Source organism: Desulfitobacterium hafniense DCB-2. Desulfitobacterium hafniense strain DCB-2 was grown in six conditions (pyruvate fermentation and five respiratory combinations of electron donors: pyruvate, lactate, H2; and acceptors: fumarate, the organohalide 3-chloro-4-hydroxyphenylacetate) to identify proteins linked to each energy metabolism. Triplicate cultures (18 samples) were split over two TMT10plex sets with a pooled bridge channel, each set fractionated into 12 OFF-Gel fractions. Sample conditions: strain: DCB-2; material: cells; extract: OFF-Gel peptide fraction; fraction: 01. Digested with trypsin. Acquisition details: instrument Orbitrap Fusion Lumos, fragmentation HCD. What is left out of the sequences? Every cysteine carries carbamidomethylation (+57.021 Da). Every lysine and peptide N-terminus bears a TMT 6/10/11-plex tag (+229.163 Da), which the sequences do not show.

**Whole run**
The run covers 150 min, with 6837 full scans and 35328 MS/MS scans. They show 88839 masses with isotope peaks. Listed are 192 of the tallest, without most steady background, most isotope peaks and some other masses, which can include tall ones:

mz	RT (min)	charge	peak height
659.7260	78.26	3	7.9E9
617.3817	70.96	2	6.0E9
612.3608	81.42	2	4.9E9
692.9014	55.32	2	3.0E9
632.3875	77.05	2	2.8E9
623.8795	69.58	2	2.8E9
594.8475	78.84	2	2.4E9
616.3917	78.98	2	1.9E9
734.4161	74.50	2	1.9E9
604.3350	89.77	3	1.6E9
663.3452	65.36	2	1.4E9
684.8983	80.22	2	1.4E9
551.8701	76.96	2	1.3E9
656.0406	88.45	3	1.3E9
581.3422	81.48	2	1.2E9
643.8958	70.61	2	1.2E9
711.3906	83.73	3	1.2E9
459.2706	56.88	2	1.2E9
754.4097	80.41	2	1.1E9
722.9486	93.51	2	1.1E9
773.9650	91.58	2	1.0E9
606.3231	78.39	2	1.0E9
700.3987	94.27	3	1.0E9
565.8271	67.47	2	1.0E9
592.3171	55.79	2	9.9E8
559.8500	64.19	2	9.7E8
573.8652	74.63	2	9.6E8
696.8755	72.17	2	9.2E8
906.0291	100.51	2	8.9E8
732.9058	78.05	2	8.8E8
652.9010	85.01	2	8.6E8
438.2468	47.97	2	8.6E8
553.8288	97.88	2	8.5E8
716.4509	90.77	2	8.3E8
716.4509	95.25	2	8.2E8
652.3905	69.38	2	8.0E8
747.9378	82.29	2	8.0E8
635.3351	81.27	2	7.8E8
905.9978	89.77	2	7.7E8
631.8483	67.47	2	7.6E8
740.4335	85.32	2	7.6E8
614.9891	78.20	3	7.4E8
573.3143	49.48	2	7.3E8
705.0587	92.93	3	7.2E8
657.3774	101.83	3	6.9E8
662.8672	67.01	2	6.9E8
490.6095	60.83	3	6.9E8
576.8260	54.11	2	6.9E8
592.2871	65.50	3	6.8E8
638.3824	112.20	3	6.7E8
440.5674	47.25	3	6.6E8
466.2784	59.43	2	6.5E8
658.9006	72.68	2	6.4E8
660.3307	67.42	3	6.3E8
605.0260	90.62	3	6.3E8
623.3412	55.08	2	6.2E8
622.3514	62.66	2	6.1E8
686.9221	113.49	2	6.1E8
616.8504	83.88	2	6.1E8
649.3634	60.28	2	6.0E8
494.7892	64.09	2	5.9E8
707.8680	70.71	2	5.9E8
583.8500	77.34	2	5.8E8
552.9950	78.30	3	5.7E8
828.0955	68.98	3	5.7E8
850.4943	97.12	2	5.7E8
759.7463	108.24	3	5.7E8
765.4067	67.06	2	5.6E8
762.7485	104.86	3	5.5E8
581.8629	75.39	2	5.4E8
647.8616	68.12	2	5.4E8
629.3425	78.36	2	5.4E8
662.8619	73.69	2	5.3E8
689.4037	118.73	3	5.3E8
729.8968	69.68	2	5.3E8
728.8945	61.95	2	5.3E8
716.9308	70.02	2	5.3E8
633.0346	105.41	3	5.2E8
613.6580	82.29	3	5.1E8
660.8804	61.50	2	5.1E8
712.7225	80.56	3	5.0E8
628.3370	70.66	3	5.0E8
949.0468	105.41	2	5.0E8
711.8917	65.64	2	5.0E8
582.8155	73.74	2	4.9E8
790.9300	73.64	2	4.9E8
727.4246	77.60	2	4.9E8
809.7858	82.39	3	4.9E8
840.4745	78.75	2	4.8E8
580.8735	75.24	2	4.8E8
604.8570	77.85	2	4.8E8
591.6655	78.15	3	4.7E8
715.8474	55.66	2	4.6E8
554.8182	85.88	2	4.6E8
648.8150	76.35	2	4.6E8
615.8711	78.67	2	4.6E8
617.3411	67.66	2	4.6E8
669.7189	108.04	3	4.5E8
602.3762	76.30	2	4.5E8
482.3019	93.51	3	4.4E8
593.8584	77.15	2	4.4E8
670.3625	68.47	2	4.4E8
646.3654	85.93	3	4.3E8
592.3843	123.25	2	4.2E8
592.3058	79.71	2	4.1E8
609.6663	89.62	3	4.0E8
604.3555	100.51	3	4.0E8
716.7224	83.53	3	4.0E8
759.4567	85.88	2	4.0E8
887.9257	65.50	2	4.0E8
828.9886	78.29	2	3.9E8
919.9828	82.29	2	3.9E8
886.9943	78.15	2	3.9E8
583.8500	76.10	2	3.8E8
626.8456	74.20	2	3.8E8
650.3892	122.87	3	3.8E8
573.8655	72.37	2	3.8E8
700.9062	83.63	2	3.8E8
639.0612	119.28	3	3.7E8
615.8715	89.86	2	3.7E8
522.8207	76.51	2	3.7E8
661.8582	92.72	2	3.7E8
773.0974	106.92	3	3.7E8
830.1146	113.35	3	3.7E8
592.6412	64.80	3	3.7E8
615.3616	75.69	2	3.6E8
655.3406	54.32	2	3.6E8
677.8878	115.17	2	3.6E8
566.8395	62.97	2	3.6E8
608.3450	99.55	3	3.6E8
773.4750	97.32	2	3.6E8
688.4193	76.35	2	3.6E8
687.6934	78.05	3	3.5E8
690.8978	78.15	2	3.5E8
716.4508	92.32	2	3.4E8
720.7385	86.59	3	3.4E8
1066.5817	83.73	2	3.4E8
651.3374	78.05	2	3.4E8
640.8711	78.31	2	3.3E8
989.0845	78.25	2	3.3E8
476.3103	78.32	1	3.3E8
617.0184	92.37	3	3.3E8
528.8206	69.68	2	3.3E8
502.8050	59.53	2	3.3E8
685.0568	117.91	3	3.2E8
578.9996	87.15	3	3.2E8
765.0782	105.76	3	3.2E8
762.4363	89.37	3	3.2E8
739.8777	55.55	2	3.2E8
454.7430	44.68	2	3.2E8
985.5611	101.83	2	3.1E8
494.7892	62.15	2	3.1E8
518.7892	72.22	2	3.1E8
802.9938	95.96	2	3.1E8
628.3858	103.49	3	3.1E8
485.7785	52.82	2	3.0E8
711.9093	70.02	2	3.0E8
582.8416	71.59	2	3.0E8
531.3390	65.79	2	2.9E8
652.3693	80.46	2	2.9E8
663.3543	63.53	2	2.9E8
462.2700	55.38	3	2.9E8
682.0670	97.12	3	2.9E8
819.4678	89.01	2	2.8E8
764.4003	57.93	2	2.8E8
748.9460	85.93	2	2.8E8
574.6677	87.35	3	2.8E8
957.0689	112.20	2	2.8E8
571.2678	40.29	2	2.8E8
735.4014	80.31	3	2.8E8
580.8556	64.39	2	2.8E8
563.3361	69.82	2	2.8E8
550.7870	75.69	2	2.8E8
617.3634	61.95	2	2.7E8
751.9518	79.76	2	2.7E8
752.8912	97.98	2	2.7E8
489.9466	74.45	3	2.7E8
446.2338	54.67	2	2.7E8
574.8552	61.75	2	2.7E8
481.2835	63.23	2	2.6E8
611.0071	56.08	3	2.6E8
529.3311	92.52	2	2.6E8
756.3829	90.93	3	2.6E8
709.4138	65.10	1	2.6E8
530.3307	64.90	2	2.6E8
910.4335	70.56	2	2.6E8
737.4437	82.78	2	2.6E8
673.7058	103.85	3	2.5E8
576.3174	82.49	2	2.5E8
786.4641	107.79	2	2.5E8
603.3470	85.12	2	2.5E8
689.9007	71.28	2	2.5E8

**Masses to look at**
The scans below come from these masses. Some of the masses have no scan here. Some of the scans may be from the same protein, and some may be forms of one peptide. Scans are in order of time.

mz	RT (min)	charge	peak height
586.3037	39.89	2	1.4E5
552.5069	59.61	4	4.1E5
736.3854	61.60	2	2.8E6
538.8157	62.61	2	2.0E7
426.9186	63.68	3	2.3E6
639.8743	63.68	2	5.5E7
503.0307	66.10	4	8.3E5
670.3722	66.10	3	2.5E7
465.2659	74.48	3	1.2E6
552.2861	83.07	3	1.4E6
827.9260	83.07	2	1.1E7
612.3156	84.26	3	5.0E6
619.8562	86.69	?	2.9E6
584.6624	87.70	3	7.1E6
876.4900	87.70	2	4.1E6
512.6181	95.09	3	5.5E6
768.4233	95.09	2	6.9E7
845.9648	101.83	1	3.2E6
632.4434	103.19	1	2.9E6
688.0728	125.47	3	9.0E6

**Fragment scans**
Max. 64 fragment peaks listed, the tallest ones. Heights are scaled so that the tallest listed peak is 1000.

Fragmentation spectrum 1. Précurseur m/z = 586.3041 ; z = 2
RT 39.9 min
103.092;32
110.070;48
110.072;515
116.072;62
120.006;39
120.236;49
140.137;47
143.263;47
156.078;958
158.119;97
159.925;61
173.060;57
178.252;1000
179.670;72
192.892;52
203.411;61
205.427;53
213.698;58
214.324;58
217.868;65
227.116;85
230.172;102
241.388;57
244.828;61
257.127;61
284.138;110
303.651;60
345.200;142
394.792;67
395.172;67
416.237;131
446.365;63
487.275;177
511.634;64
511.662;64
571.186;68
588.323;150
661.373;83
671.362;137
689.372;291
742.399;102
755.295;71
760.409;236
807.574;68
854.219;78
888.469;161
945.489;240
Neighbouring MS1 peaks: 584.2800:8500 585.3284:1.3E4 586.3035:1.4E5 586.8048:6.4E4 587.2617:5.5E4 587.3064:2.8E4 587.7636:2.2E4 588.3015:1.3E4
Candidate: DAATTAQGAH
Estimated confidence: secure, 99%
Marked peaks:
| m/z | ion |
|---|---|
| 156.078 | y1 |
| 110.072 | imm(H) |
| 689.372 | b5 |
| 945.489 | b8 |
| 760.409 | b6 |
| 487.275 | b3 |
| 888.469 | b7 |
| 588.323 | b4 |
| 345.200 | b1 |
| 671.362 | b5-18 |
| 416.237 | b2 |
| 284.138 | y3 |
| 230.172 | intact tag |
| 742.399 | b6-18 |
| 227.116 | y2 |
| 661.373 | a5 |
| 395.172 | y4-17 |
| 257.127 | internal AQG |

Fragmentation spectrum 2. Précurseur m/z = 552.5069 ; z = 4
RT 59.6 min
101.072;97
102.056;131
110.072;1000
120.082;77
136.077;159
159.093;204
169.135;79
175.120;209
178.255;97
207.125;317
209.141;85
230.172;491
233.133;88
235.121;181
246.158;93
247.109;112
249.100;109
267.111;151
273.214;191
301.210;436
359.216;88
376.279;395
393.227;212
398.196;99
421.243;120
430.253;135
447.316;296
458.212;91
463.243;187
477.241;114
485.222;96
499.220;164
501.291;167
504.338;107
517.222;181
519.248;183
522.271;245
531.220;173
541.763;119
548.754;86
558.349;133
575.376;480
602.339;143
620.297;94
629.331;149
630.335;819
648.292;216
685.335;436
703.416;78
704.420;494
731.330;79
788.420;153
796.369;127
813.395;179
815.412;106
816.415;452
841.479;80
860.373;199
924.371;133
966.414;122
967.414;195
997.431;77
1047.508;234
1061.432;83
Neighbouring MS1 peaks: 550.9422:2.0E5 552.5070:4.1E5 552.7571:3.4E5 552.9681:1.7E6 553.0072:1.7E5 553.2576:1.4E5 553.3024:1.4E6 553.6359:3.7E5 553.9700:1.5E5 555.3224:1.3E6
Candidate: ECEM(ox)EHVPHQYEFAR
Estimated confidence: secure, 99%
Marked peaks:
| m/z | ion |
|---|---|
| 110.072 | imm(H) |
| 230.172 | intact tag |
| 685.335 | y5 |
| 522.271 | y4 |
| 1047.508 | y8 |
| 648.292 | b3 |
| 393.227 | y3 |
| 175.120 | y1 |
| 860.373 | b5-64 |
| 519.248 | b2 |
| 813.395 | y6 |
| 531.220 | b6^2 |
| 136.077 | imm(Y) |
| 924.371 | b5 |
| 102.056 | imm(E) |
| 796.369 | y6-17 |
| 398.196 | y6-18^2 |
| 101.072 | imm(Q) |
| 620.297 | a3 |
| 246.158 | y2 |
| 359.216 | b1 |
| 1061.432 | b6 |
| 731.330 | b4-64 |
| 997.431 | b6-64 |
| 120.082 | imm(F) |

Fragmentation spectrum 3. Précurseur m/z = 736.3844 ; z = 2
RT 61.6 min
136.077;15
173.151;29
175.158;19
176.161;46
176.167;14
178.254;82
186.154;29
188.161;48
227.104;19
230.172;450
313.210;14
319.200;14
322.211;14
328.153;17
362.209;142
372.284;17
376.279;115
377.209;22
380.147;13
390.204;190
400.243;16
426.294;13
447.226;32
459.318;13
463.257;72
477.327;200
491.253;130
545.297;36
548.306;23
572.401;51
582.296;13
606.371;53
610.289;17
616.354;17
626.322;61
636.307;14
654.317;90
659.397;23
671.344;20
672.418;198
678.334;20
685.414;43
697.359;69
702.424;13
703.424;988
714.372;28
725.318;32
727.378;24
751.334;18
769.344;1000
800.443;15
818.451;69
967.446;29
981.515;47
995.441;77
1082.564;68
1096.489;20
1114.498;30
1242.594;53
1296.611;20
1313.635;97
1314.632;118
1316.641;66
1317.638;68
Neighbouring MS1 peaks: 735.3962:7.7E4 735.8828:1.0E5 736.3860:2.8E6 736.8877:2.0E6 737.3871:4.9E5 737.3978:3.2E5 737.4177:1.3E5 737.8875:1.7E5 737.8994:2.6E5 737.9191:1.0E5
Candidate: CTYDPETK
Estimated confidence: secure, 99%
Marked peaks:
| m/z | ion |
|---|---|
| 769.344 | b4 |
| 703.424 | y4 |
| 230.172 | intact tag |
| 477.327 | y2 |
| 390.204 | b1 |
| 362.209 | a1 |
| 491.253 | b2 |
| 376.279 | y1 |
| 654.317 | b3 |
| 995.441 | b6 |
| 463.257 | a2 |
| 818.451 | y5 |
| 1082.564 | y7 |
| 626.322 | a3 |
| 606.371 | y3 |
| 981.515 | y6 |
| 685.414 | y4-18 |
| 967.446 | a6 |
| 727.378 | precursor-18^2 |
| 1096.489 | b7 |
| 227.104 | internal PE |
| 751.334 | b4-18 |
| 328.153 | internal PET |
| 136.077 | imm(Y) |
| 800.443 | y5-18 |
| 636.307 | b3-18 |
| 459.318 | y2-18 |
| 380.147 | internal TYD |

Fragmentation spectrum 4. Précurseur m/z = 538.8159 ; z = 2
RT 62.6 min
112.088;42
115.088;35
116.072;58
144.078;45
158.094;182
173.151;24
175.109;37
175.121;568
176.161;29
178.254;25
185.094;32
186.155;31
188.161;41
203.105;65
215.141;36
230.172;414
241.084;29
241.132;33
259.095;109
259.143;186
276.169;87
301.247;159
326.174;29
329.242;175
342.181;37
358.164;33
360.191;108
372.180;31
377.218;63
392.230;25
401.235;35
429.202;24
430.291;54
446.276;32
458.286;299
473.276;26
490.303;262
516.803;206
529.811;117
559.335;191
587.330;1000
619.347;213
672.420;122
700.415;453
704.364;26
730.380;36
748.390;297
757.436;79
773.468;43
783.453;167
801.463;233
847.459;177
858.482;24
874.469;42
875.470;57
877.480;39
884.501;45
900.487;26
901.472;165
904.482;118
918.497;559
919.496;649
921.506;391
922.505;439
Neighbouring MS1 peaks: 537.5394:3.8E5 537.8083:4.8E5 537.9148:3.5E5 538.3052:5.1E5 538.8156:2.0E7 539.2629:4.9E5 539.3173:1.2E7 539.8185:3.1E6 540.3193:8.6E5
Candidate: VEEITTR
Estimated confidence: secure, 99%
Marked peaks:
| m/z | ion |
|---|---|
| 587.330 | b3 |
| 175.121 | y1 |
| 700.415 | b4 |
| 230.172 | intact tag |
| 458.286 | b2 |
| 748.390 | y6 |
| 490.303 | y4 |
| 801.463 | b5 |
| 619.347 | y5 |
| 559.335 | a3 |
| 259.143 | y2-17 |
| 158.094 | y1-17 |
| 329.242 | b1 |
| 783.453 | b5-18 |
| 301.247 | a1 |
| 672.420 | a4 |
| 529.811 | precursor-18^2 |
| 259.095 | internal EE |
| 360.191 | y3-17 |
| 276.169 | y2 |
| 203.105 | internal TT |
| 377.218 | y3 |
| 430.291 | a2 |
| 884.501 | b6-18 |
| 773.468 | a5 |
| 112.088 | imm(R-17) |
| 175.109 | internal TT-28 |
| 730.380 | y6-18 |
| 215.141 | internal IT |
| 185.094 | internal TT-18 |
| 372.180 | internal EEI |
| 241.084 | internal EE-18 |
| 473.276 | y4-17 |

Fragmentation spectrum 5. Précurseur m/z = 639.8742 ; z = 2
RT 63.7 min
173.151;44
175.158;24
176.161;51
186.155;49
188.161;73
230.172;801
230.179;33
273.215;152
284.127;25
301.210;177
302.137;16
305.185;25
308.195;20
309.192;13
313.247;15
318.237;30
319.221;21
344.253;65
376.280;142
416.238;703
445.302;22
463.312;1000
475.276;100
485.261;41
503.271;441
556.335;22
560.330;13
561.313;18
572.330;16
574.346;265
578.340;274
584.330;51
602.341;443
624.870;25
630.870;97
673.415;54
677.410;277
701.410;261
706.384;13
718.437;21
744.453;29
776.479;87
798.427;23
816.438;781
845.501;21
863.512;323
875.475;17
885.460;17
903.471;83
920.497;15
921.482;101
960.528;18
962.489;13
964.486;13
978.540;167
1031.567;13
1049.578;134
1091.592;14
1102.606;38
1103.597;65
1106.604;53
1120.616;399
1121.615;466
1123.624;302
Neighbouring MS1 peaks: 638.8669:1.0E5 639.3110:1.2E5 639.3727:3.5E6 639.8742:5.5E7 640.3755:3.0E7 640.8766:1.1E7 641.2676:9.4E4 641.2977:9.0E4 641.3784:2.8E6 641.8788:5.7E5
Candidate: ADSVVDSK
Estimated confidence: secure, 99%
Marked peaks:
| m/z | ion |
|---|---|
| 463.312 | y2 |
| 230.172 | intact tag |
| 816.438 | b6 |
| 416.238 | b2 |
| 602.341 | b4 |
| 503.271 | b3 |
| 863.512 | y6 |
| 677.410 | y4 |
| 578.340 | y3 |
| 574.346 | a4 |
| 701.410 | b5 |
| 301.210 | b1 |
| 978.540 | y7 |
| 273.215 | a1 |
| 376.280 | y1 |
| 475.276 | a3 |
| 630.870 | precursor-18^2 |
| 776.479 | y5 |
| 903.471 | b7 |
| 673.415 | a5 |
| 584.330 | b4-18 |
| 485.261 | b3-18 |
| 284.127 | internal DSV-18 |
| 798.427 | b6-18 |
| 445.302 | y2-18 |
| 845.501 | y6-18 |
| 960.528 | y7-18 |
| 561.313 | y3-17 |
| 875.475 | a7 |
| 885.460 | b7-18 |
| 302.137 | internal DSV |
| 560.330 | y3-18 |

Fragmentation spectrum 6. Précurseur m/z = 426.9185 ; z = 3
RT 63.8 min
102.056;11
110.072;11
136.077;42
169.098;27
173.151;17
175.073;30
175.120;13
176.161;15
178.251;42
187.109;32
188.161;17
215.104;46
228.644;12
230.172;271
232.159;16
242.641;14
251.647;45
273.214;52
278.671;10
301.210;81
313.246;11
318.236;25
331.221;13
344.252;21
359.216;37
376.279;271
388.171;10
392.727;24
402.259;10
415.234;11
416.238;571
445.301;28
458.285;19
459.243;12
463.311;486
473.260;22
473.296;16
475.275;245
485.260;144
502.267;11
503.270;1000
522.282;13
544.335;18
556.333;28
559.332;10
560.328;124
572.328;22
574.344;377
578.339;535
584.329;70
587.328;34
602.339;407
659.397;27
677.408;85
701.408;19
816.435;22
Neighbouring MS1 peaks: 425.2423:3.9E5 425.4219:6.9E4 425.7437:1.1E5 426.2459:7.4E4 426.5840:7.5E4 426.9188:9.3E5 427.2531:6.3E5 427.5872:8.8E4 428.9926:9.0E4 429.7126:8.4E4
Same neutral mass as scan 5, in a different charge state and at about the same time. The peaks in common include scan 5's b3, b4, b5, b6, y1, y2, y3 and y4.
Candidate: ADSVVDSK
Estimated confidence: secure, 99%
Marked peaks:
| m/z | ion |
|---|---|
| 503.270 | b3 |
| 416.238 | b2 |
| 578.339 | y3 |
| 463.311 | y2 |
| 602.339 | b4 |
| 574.344 | a4 |
| 230.172 | intact tag |
| 376.279 | y1 |
| 475.275 | a3 |
| 485.260 | b3-18 |
| 560.328 | y3-18 |
| 677.408 | y4 |
| 301.210 | b1 |
| 584.329 | b4-18 |
| 273.214 | a1 |
| 215.104 | internal VD |
| 187.109 | internal SV |
| 445.301 | y2-18 |
| 169.098 | internal SV-18 |
| 659.397 | y4-18 |
| 816.435 | b6 |
| 701.408 | b5 |
| 232.159 | y2^2 |

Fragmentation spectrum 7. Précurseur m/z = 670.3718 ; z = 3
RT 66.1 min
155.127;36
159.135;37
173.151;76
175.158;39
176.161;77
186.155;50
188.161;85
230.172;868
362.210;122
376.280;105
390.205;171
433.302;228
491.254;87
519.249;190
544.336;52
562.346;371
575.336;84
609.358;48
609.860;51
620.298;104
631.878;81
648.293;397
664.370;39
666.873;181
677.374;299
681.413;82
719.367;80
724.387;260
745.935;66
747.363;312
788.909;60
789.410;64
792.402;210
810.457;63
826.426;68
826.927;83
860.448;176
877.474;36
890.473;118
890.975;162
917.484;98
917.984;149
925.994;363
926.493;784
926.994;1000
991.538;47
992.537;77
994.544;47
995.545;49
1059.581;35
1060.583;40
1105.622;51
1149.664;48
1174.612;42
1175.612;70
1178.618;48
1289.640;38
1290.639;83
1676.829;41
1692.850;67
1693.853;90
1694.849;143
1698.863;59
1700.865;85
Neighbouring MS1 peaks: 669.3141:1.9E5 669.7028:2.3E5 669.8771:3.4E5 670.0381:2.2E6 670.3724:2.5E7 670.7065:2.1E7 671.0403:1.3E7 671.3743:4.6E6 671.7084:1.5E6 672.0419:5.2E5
Candidate: CEEVIKDDEGK
Estimated confidence: secure, 99%
Marked peaks:
| m/z | ion |
|---|---|
| 230.172 | intact tag |
| 648.293 | b3 |
| 562.346 | y3 |
| 747.363 | b4 |
| 677.374 | y4 |
| 724.387 | b8^2 |
| 433.302 | y2 |
| 792.402 | y5 |
| 519.249 | b2 |
| 666.873 | b7^2 |
| 860.448 | b5 |
| 390.205 | b1 |
| 362.210 | a1 |
| 376.280 | y1 |
| 620.298 | a3 |
| 491.254 | a2 |
| 575.336 | y6^2 |
| 681.413 | y8^2 |
| 631.878 | y7^2 |
| 719.367 | a4 |
| 745.935 | y9^2 |
| 789.410 | b9^2 isotope |
| 810.457 | y10^2 |
| 788.909 | b9^2 |
| 544.336 | y3-18 |
| 609.860 | b6^2 isotope |
| 1149.664 | y6 |
| 609.358 | b6^2 |
| 664.370 | precursor-18^3 |

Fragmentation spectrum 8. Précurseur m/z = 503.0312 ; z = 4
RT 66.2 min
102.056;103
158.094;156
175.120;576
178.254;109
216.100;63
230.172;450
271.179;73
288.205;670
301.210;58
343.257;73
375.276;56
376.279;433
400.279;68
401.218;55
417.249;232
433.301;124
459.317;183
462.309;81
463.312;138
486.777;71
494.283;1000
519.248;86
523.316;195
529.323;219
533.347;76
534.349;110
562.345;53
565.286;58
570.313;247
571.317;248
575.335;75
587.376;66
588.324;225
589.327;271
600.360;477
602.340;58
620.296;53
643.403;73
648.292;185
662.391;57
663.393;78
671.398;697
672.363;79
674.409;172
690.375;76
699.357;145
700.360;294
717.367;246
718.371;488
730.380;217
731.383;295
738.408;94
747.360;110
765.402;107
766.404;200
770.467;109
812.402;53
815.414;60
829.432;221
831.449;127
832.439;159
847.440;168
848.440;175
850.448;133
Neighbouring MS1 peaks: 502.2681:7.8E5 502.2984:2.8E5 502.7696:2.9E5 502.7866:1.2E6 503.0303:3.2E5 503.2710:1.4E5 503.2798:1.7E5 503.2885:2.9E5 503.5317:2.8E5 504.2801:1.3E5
The same neutral mass as scan 7, in a different charge state and at about the same time. Recurring here: scan 7's b2, b3, b4, y1, y2, y3 and y6^2.
Candidate: CEEVIKDDEGK
Estimated confidence: probable, 90%
Marked peaks:
| m/z | ion |
|---|---|
| 230.172 | intact tag |
| 376.279 | y1 |
| 648.292 | b3 |
| 433.301 | y2 |
| 747.360 | b4 |
| 102.056 | imm(E) |
| 519.248 | b2 |
| 575.335 | y6^2 |
| 620.296 | a3 |
| 562.345 | y3 |

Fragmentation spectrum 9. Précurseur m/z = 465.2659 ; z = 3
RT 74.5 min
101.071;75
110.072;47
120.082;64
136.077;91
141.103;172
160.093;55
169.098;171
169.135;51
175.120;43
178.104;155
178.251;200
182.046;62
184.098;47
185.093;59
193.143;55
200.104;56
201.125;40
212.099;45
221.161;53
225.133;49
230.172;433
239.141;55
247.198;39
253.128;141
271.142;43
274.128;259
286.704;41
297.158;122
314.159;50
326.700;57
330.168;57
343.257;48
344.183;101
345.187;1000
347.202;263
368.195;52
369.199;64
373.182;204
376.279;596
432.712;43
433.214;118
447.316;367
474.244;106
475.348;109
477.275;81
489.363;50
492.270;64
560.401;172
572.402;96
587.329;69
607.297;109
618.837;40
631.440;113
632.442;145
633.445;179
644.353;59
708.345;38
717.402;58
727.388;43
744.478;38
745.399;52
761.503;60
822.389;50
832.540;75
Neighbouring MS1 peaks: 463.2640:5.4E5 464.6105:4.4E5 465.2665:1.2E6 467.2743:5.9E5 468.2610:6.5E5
Candidate: FDDTNPVK
Estimated confidence: secure, 99%
Marked peaks:
| m/z | ion |
|---|---|
| 376.279 | y1 |
| 230.172 | intact tag |
| 475.348 | y2 |
| 607.297 | b3 |
| 572.402 | y3 |
| 492.270 | b2 |
| 120.082 | imm(F) |
| 822.389 | b5 |
| 286.704 | y3^2 |
| 708.345 | b4 |

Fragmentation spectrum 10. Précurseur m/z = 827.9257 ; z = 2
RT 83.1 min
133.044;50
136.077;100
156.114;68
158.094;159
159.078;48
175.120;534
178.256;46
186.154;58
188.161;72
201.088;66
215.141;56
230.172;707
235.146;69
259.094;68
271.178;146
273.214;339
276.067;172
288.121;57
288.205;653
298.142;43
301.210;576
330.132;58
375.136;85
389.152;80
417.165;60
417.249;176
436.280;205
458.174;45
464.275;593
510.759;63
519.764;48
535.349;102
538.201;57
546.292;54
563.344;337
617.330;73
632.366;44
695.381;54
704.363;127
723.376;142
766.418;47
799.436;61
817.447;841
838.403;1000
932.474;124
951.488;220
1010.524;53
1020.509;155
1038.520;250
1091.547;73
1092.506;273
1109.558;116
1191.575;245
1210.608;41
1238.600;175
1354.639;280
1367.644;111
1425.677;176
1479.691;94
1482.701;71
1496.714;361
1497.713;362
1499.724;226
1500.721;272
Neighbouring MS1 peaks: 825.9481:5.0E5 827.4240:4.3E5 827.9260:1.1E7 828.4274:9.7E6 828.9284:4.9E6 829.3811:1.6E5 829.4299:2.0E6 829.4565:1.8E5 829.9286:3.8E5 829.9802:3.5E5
Candidate: AYVCDLSAEEIR
Estimated confidence: secure, 99%
Marked peaks:
| m/z | ion |
|---|---|
| 838.403 | b5 |
| 817.447 | y7 |
| 230.172 | intact tag |
| 288.205 | y2 |
| 464.275 | b2 |
| 301.210 | b1 |
| 175.120 | y1 |
| 273.214 | a1 |
| 563.344 | b3 |
| 1354.639 | y11 |
| 1092.506 | y9 |
| 1038.520 | b7 |
| 1191.575 | y10 |
| 951.488 | b6 |
| 436.280 | a2 |
| 417.249 | y3 |
| 1238.600 | b9 |
| 276.067 | internal CD |
| 158.094 | y1-17 |
| 1020.509 | b7-18 |
| 271.178 | y2-17 |
| 723.376 | b4 |
| 704.363 | y6 |
| 932.474 | y8 |
| 1109.558 | b8 |
| 1367.644 | b10 |
| 535.349 | a3 |
| 136.077 | imm(Y) |
| 375.136 | internal VCD |
| 389.152 | internal CDL |
| 1091.547 | b8-18 |
| 617.330 | y5 |
| 259.094 | internal EE |
| 201.088 | internal AE |
| 799.436 | y7-18 |
| 417.165 | internal SAEE |
| 330.132 | internal AEE |
| 288.121 | internal SAE |
| 538.201 | internal YVCD |
| 546.292 | y4 |
| 695.381 | a4 |
| 1010.524 | a7 |
| 133.044 | imm(C(cam)) |
| 159.078 | internal SA |
| 1210.608 | a9 |

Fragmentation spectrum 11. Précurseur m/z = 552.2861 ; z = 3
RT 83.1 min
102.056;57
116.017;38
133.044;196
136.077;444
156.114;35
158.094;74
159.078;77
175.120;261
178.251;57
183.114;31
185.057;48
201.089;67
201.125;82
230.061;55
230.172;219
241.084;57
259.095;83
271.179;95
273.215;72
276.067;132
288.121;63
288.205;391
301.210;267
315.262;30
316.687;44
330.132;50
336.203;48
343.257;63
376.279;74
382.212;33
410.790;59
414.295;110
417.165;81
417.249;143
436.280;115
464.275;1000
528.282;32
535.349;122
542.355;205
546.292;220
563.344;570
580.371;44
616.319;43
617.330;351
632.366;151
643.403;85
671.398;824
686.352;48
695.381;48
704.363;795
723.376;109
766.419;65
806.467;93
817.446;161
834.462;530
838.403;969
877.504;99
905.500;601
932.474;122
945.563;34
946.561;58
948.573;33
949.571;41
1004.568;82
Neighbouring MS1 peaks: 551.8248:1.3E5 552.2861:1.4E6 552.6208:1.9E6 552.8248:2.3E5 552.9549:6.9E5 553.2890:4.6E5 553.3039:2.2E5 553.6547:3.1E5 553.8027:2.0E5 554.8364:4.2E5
Same neutral mass as scan 10, at another charge and at about the same time. The peaks in common include that scan's y1, y2, y3, y4, y5, y6, y7 and y8.
Candidate: AYVCDLSAEEIR
Estimated confidence: secure, 99%
Marked peaks:
| m/z | ion |
|---|---|
| 464.275 | b2 |
| 838.403 | b5 |
| 704.363 | y6 |
| 563.344 | b3 |
| 136.077 | imm(Y) |
| 288.205 | y2 |
| 617.330 | y5 |
| 301.210 | b1 |
| 175.120 | y1 |
| 546.292 | y4 |
| 230.172 | intact tag |
| 133.044 | imm(C(cam)) |
| 817.446 | y7 |
| 417.249 | y3 |
| 276.067 | internal CD |
| 535.349 | a3 |
| 932.474 | y8 |
| 436.280 | a2 |
| 723.376 | b4 |
| 271.179 | y2-17 |
| 259.095 | internal EE |
| 201.125 | internal LS |
| 417.165 | internal SAEE |
| 159.078 | internal SA |
| 158.094 | y1-17 |
| 273.215 | a1 |
| 201.089 | internal AE |
| 288.121 | internal SAE |
| 241.084 | internal EE-18 |
| 102.056 | imm(E) |
| 330.132 | internal AEE |
| 686.352 | y6-18 |
| 695.381 | a4 |
| 528.282 | y4-18 |
| 183.114 | internal LS-18 |

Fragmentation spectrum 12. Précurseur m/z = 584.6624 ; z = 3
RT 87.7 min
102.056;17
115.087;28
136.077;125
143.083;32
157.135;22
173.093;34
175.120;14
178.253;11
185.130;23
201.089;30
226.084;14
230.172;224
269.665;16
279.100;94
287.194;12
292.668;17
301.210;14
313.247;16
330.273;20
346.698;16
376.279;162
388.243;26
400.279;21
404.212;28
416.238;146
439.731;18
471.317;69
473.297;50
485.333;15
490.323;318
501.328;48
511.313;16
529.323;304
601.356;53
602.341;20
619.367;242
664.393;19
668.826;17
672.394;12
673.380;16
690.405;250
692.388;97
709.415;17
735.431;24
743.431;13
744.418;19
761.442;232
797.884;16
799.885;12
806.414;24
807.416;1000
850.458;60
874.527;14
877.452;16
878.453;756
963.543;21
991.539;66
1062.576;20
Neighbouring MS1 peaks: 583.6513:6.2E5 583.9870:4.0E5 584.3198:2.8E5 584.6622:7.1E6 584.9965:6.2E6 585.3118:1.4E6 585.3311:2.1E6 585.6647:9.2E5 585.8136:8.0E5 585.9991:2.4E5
Candidate: GEIYDAIAAENK
Estimated confidence: secure, 99%
Marked peaks:
| m/z | ion |
|---|---|
| 807.416 | b5 |
| 878.453 | b6 |
| 490.323 | y2 |
| 529.323 | b3 |
| 690.405 | y4 |
| 619.367 | y3 |
| 761.442 | y5 |
| 230.172 | intact tag |
| 376.279 | y1 |
| 416.238 | b2 |
| 136.077 | imm(Y) |
| 692.388 | b4 |
| 279.100 | internal YD |
| 991.539 | b7 |
| 850.458 | a6 |
| 601.356 | y3-18 |
| 473.297 | y2-17 |
| 501.328 | a3 |
| 173.093 | internal AE-28 |
| 143.083 | internal AA |
| 201.089 | internal AE |
| 115.087 | internal AA-28 |
| 388.243 | a2 |
| 185.130 | internal AI |
| 157.135 | internal AI-28 |
| 963.543 | a7 |
| 602.341 | y3-17 |
| 1062.576 | b8 |
| 664.393 | a4 |
| 744.418 | y5-17 |
| 102.056 | imm(E) |
| 673.380 | y4-17 |
| 511.313 | b3-18 |
| 874.527 | y6 |
| 743.431 | y5-18 |
| 287.194 | b1 |
| 672.394 | y4-18 |

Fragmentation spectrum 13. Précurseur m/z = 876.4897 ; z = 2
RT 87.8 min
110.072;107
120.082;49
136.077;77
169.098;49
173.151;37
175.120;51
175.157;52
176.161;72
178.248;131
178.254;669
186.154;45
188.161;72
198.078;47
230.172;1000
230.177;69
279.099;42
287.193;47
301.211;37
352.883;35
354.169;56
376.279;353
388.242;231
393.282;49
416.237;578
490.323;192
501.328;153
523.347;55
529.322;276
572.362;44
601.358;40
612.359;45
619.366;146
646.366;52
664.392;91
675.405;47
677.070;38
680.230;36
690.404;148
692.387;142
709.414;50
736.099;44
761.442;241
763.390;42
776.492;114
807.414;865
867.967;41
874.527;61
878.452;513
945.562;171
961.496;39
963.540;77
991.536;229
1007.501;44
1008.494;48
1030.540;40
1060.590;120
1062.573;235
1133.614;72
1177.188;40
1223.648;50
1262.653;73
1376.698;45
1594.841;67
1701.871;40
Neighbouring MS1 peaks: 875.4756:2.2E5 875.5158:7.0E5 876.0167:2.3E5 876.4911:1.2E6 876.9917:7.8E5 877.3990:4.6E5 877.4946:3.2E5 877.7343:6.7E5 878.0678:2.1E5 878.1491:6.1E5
Same neutral mass as scan 12, in a different charge state and at about the same time. The peaks in common include scan 12's b7, b8, y1, y2, y3, y4, y5 and y6.
Candidate: GEIYDAIAAENK
Estimated confidence: secure, 99%
Marked peaks:
| m/z | ion |
|---|---|
| 230.172 | intact tag |
| 807.414 | b5 |
| 416.237 | b2 |
| 878.452 | b6 |
| 376.279 | y1 |
| 529.322 | b3 |
| 761.442 | y5 |
| 1062.573 | b8 |
| 388.242 | a2 |
| 991.536 | b7 |
| 490.323 | y2 |
| 945.562 | y7 |
| 501.328 | a3 |
| 690.404 | y4 |
| 619.366 | y3 |
| 692.387 | b4 |
| 1060.590 | y8 |
| 664.392 | a4 |
| 136.077 | imm(Y) |
| 963.540 | a7 |
| 1262.653 | b10 |
| 1133.614 | b9 |
| 874.527 | y6 |
| 1223.648 | y9 |
| 287.193 | b1 |
| 1376.698 | b11 |
| 279.099 | internal YD |
| 867.967 | precursor-17^2 |
| 601.358 | y3-18 |

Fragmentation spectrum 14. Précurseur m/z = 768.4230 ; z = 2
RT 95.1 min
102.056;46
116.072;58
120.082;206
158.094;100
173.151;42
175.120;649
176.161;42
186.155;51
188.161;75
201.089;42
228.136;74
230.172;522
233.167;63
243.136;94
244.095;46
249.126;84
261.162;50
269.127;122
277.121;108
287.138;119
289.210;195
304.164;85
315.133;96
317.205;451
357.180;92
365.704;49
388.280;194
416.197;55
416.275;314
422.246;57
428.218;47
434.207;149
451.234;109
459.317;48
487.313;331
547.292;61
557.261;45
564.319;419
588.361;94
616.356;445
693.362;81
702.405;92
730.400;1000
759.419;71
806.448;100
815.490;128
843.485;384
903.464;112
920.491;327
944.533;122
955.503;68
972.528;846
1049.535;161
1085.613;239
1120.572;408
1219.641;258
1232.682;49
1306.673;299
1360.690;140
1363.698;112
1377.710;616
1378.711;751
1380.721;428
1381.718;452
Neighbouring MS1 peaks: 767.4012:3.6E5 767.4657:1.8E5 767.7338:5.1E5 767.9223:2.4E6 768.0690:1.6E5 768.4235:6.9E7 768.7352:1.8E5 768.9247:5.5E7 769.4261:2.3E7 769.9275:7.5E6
Candidate: SVAENLELFER
Estimated confidence: secure, 99%
Marked peaks:
| m/z | ion |
|---|---|
| 730.400 | b5 |
| 972.528 | b7 |
| 175.120 | y1 |
| 230.172 | intact tag |
| 317.205 | b1 |
| 616.356 | b4 |
| 564.319 | y4 |
| 1120.572 | y9 |
| 843.485 | b6 |
| 487.313 | b3 |
| 920.491 | y7 |
| 416.275 | b2 |
| 1219.641 | y10 |
| 1085.613 | b8 |
| 120.082 | imm(F) |
| 289.210 | a1 |
| 388.280 | a2 |
| 1049.535 | y8 |
| 434.207 | y3-17 |
| 815.490 | a6 |
| 944.533 | a7 |
| 287.138 | y2-17 |
| 903.464 | y7-17 |
| 451.234 | y3 |
| 277.121 | internal FE |
| 806.448 | y6 |
| 158.094 | y1-17 |
| 315.133 | internal AEN |
| 243.136 | internal LE |
| 588.361 | a4 |
| 357.180 | internal ENL |
| 702.405 | a5 |
| 304.164 | y2 |
| 249.126 | internal FE-28 |
| 693.362 | y5 |
| 228.136 | internal NL |
| 759.419 | precursor-18^2 |
| 955.503 | b7-17 |
| 233.167 | internal LF-28 |
| 547.292 | y4-17 |
| 261.162 | internal LF |
| 1232.682 | b9 |
| 459.317 | a3 |
| 428.218 | internal AENL |
| 102.056 | imm(E) |
| 244.095 | internal EN |
| 201.089 | internal AE |

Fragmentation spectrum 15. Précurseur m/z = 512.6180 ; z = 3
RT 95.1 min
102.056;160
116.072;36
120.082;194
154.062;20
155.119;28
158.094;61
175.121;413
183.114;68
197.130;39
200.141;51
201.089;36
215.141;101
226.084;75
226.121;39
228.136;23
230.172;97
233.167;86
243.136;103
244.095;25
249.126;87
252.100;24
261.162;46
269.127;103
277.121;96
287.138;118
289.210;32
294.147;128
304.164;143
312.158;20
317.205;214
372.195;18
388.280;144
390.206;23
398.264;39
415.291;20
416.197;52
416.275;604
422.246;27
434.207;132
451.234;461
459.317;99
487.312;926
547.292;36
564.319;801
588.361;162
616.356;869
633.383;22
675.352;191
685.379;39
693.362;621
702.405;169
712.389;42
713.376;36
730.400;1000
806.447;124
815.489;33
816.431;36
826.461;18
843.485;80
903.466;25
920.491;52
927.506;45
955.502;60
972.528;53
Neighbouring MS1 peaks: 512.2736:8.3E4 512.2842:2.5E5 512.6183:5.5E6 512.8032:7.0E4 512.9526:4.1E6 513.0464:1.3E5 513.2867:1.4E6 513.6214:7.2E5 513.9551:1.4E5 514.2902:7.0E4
The same neutral mass as scan 14, in a different charge state and at about the same time. Shared peaks include that scan's b7, y1, y2, y3, y4, y5, y6 and y7.
Candidate: SVAENLELFER
Estimated confidence: secure, 99%
Marked peaks:
| m/z | ion |
|---|---|
| 730.400 | b5 |
| 487.312 | b3 |
| 616.356 | b4 |
| 564.319 | y4 |
| 693.362 | y5 |
| 416.275 | b2 |
| 451.234 | y3 |
| 175.121 | y1 |
| 317.205 | b1 |
| 120.082 | imm(F) |
| 675.352 | y5-18 |
| 702.405 | a5 |
| 588.361 | a4 |
| 102.056 | imm(E) |
| 388.280 | a2 |
| 304.164 | y2 |
| 434.207 | y3-17 |
| 806.447 | y6 |
| 287.138 | y2-17 |
| 243.136 | internal LE |
| 215.141 | internal LE-28 |
| 459.317 | a3 |
| 230.172 | intact tag |
| 277.121 | internal FE |
| 249.126 | internal FE-28 |
| 233.167 | internal LF-28 |
| 843.485 | b6 |
| 226.084 | internal EN-18 |
| 158.094 | y1-17 |
| 955.502 | b7-17 |
| 972.528 | b7 |
| 920.491 | y7 |
| 200.141 | internal NL-28 |
| 261.162 | internal LF |
| 712.389 | b5-18 |
| 398.264 | b2-18 |
| 226.121 | y3^2 |
| 713.376 | b5-17 |
| 201.089 | internal AE |
| 547.292 | y4-17 |
| 815.489 | a6 |
| 289.210 | a1 |
| 244.095 | internal EN |
| 903.466 | y7-17 |
| 390.206 | internal ELF |
| 228.136 | internal NL |
| 826.461 | b6-17 |
| 372.195 | internal ELF-18 |

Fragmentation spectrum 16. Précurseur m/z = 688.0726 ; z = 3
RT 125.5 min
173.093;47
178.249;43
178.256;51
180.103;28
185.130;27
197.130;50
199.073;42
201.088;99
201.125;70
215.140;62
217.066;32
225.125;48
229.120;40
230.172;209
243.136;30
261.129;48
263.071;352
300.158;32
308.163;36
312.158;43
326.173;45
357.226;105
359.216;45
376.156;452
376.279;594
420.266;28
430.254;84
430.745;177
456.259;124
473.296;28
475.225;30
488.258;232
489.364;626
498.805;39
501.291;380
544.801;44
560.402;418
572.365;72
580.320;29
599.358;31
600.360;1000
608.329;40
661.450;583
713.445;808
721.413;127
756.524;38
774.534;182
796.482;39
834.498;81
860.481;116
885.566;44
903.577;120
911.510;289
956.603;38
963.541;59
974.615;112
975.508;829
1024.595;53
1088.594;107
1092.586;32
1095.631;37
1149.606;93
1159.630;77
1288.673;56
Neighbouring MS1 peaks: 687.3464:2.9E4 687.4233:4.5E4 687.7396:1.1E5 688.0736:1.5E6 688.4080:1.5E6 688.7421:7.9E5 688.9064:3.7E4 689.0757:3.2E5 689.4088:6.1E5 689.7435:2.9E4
Candidate: EAAVLM(ox)DLAELTALK
Estimated confidence: secure, 99%
Marked peaks:
| m/z | ion |
|---|---|
| 600.360 | b4 |
| 975.508 | b7 |
| 713.445 | b5 |
| 489.364 | y2 |
| 376.279 | y1 |
| 661.450 | y4 |
| 376.156 | internal LM(ox)D |
| 560.402 | y3 |
| 501.291 | b3 |
| 263.071 | internal M(ox)D |
| 911.510 | b7-64 |
| 230.172 | intact tag |
| 774.534 | y5 |
| 903.577 | y6 |
| 860.481 | b6 |
| 974.615 | y7 |
| 1088.594 | b8 |
| 201.088 | internal AE |
| 430.254 | b2 |
| 1159.630 | b9 |
| 572.365 | a4 |
| 201.125 | internal DL-28 |
| 215.140 | internal LT |
| 1288.673 | b10 |
| 1024.595 | b8-64 |
| 197.130 | internal LT-18 |
| 261.129 | internal LM(ox) |
| 225.125 | internal EL-18 |
| 173.093 | internal TA |
| 359.216 | b1 |
| 885.566 | y6-18 |
| 229.120 | internal DL |
| 796.482 | b6-64 |
| 956.603 | y7-18 |
| 756.524 | y5-18 |
| 1095.631 | b9-64 |
| 300.158 | internal DLA |
| 243.136 | internal EL |
| 475.225 | internal VLM(ox)D |
| 473.296 | a3 |
| 185.130 | internal LA |

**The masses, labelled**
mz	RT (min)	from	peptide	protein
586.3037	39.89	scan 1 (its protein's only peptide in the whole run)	DAATTAQGAH	Phage-like element pbsx protein XkdK (B8FZ46) (rests on one peptide)
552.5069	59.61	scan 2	ECEM(ox)EHVPHQYEFAR	glnS
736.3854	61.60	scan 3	CTYDPETK	glnS
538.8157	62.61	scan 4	VEEITTR	glnS
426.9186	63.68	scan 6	ADSVVDSK	glnS
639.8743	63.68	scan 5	ADSVVDSK	glnS
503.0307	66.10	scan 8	CEEVIKDDEGK	glnS
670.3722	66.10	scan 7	CEEVIKDDEGK	glnS
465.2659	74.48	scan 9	FDDTNPVK	glnS
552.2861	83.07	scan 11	AYVCDLSAEEIR	glnS
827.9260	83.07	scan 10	AYVCDLSAEEIR	glnS
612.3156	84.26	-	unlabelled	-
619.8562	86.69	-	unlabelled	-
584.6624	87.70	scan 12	GEIYDAIAAENK	csrA
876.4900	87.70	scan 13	GEIYDAIAAENK	csrA
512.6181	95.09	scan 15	SVAENLELFER	glnS
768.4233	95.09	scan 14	SVAENLELFER	glnS
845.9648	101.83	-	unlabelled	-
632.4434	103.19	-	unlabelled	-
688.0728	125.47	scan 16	EAAVLM(ox)DLAELTALK	csrA

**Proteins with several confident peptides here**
- Scans 2, 3, 4, 5, 6, 7, 8, 9, 10, 11, 14 and 15: 8 peptides of Glutamine--tRNA ligase (glnS, B8G0E0). These scans cover residues 24-30, 65-72, 118-129, 148-158, 245-259, 317-324, 419-429 and 435-442 of its 540 residues.
- Scans 12, 13 and 16: 2 peptides of Translational regulator CsrA (csrA, B8FTV6). These scans cover residues 45-71 of its 77 residues.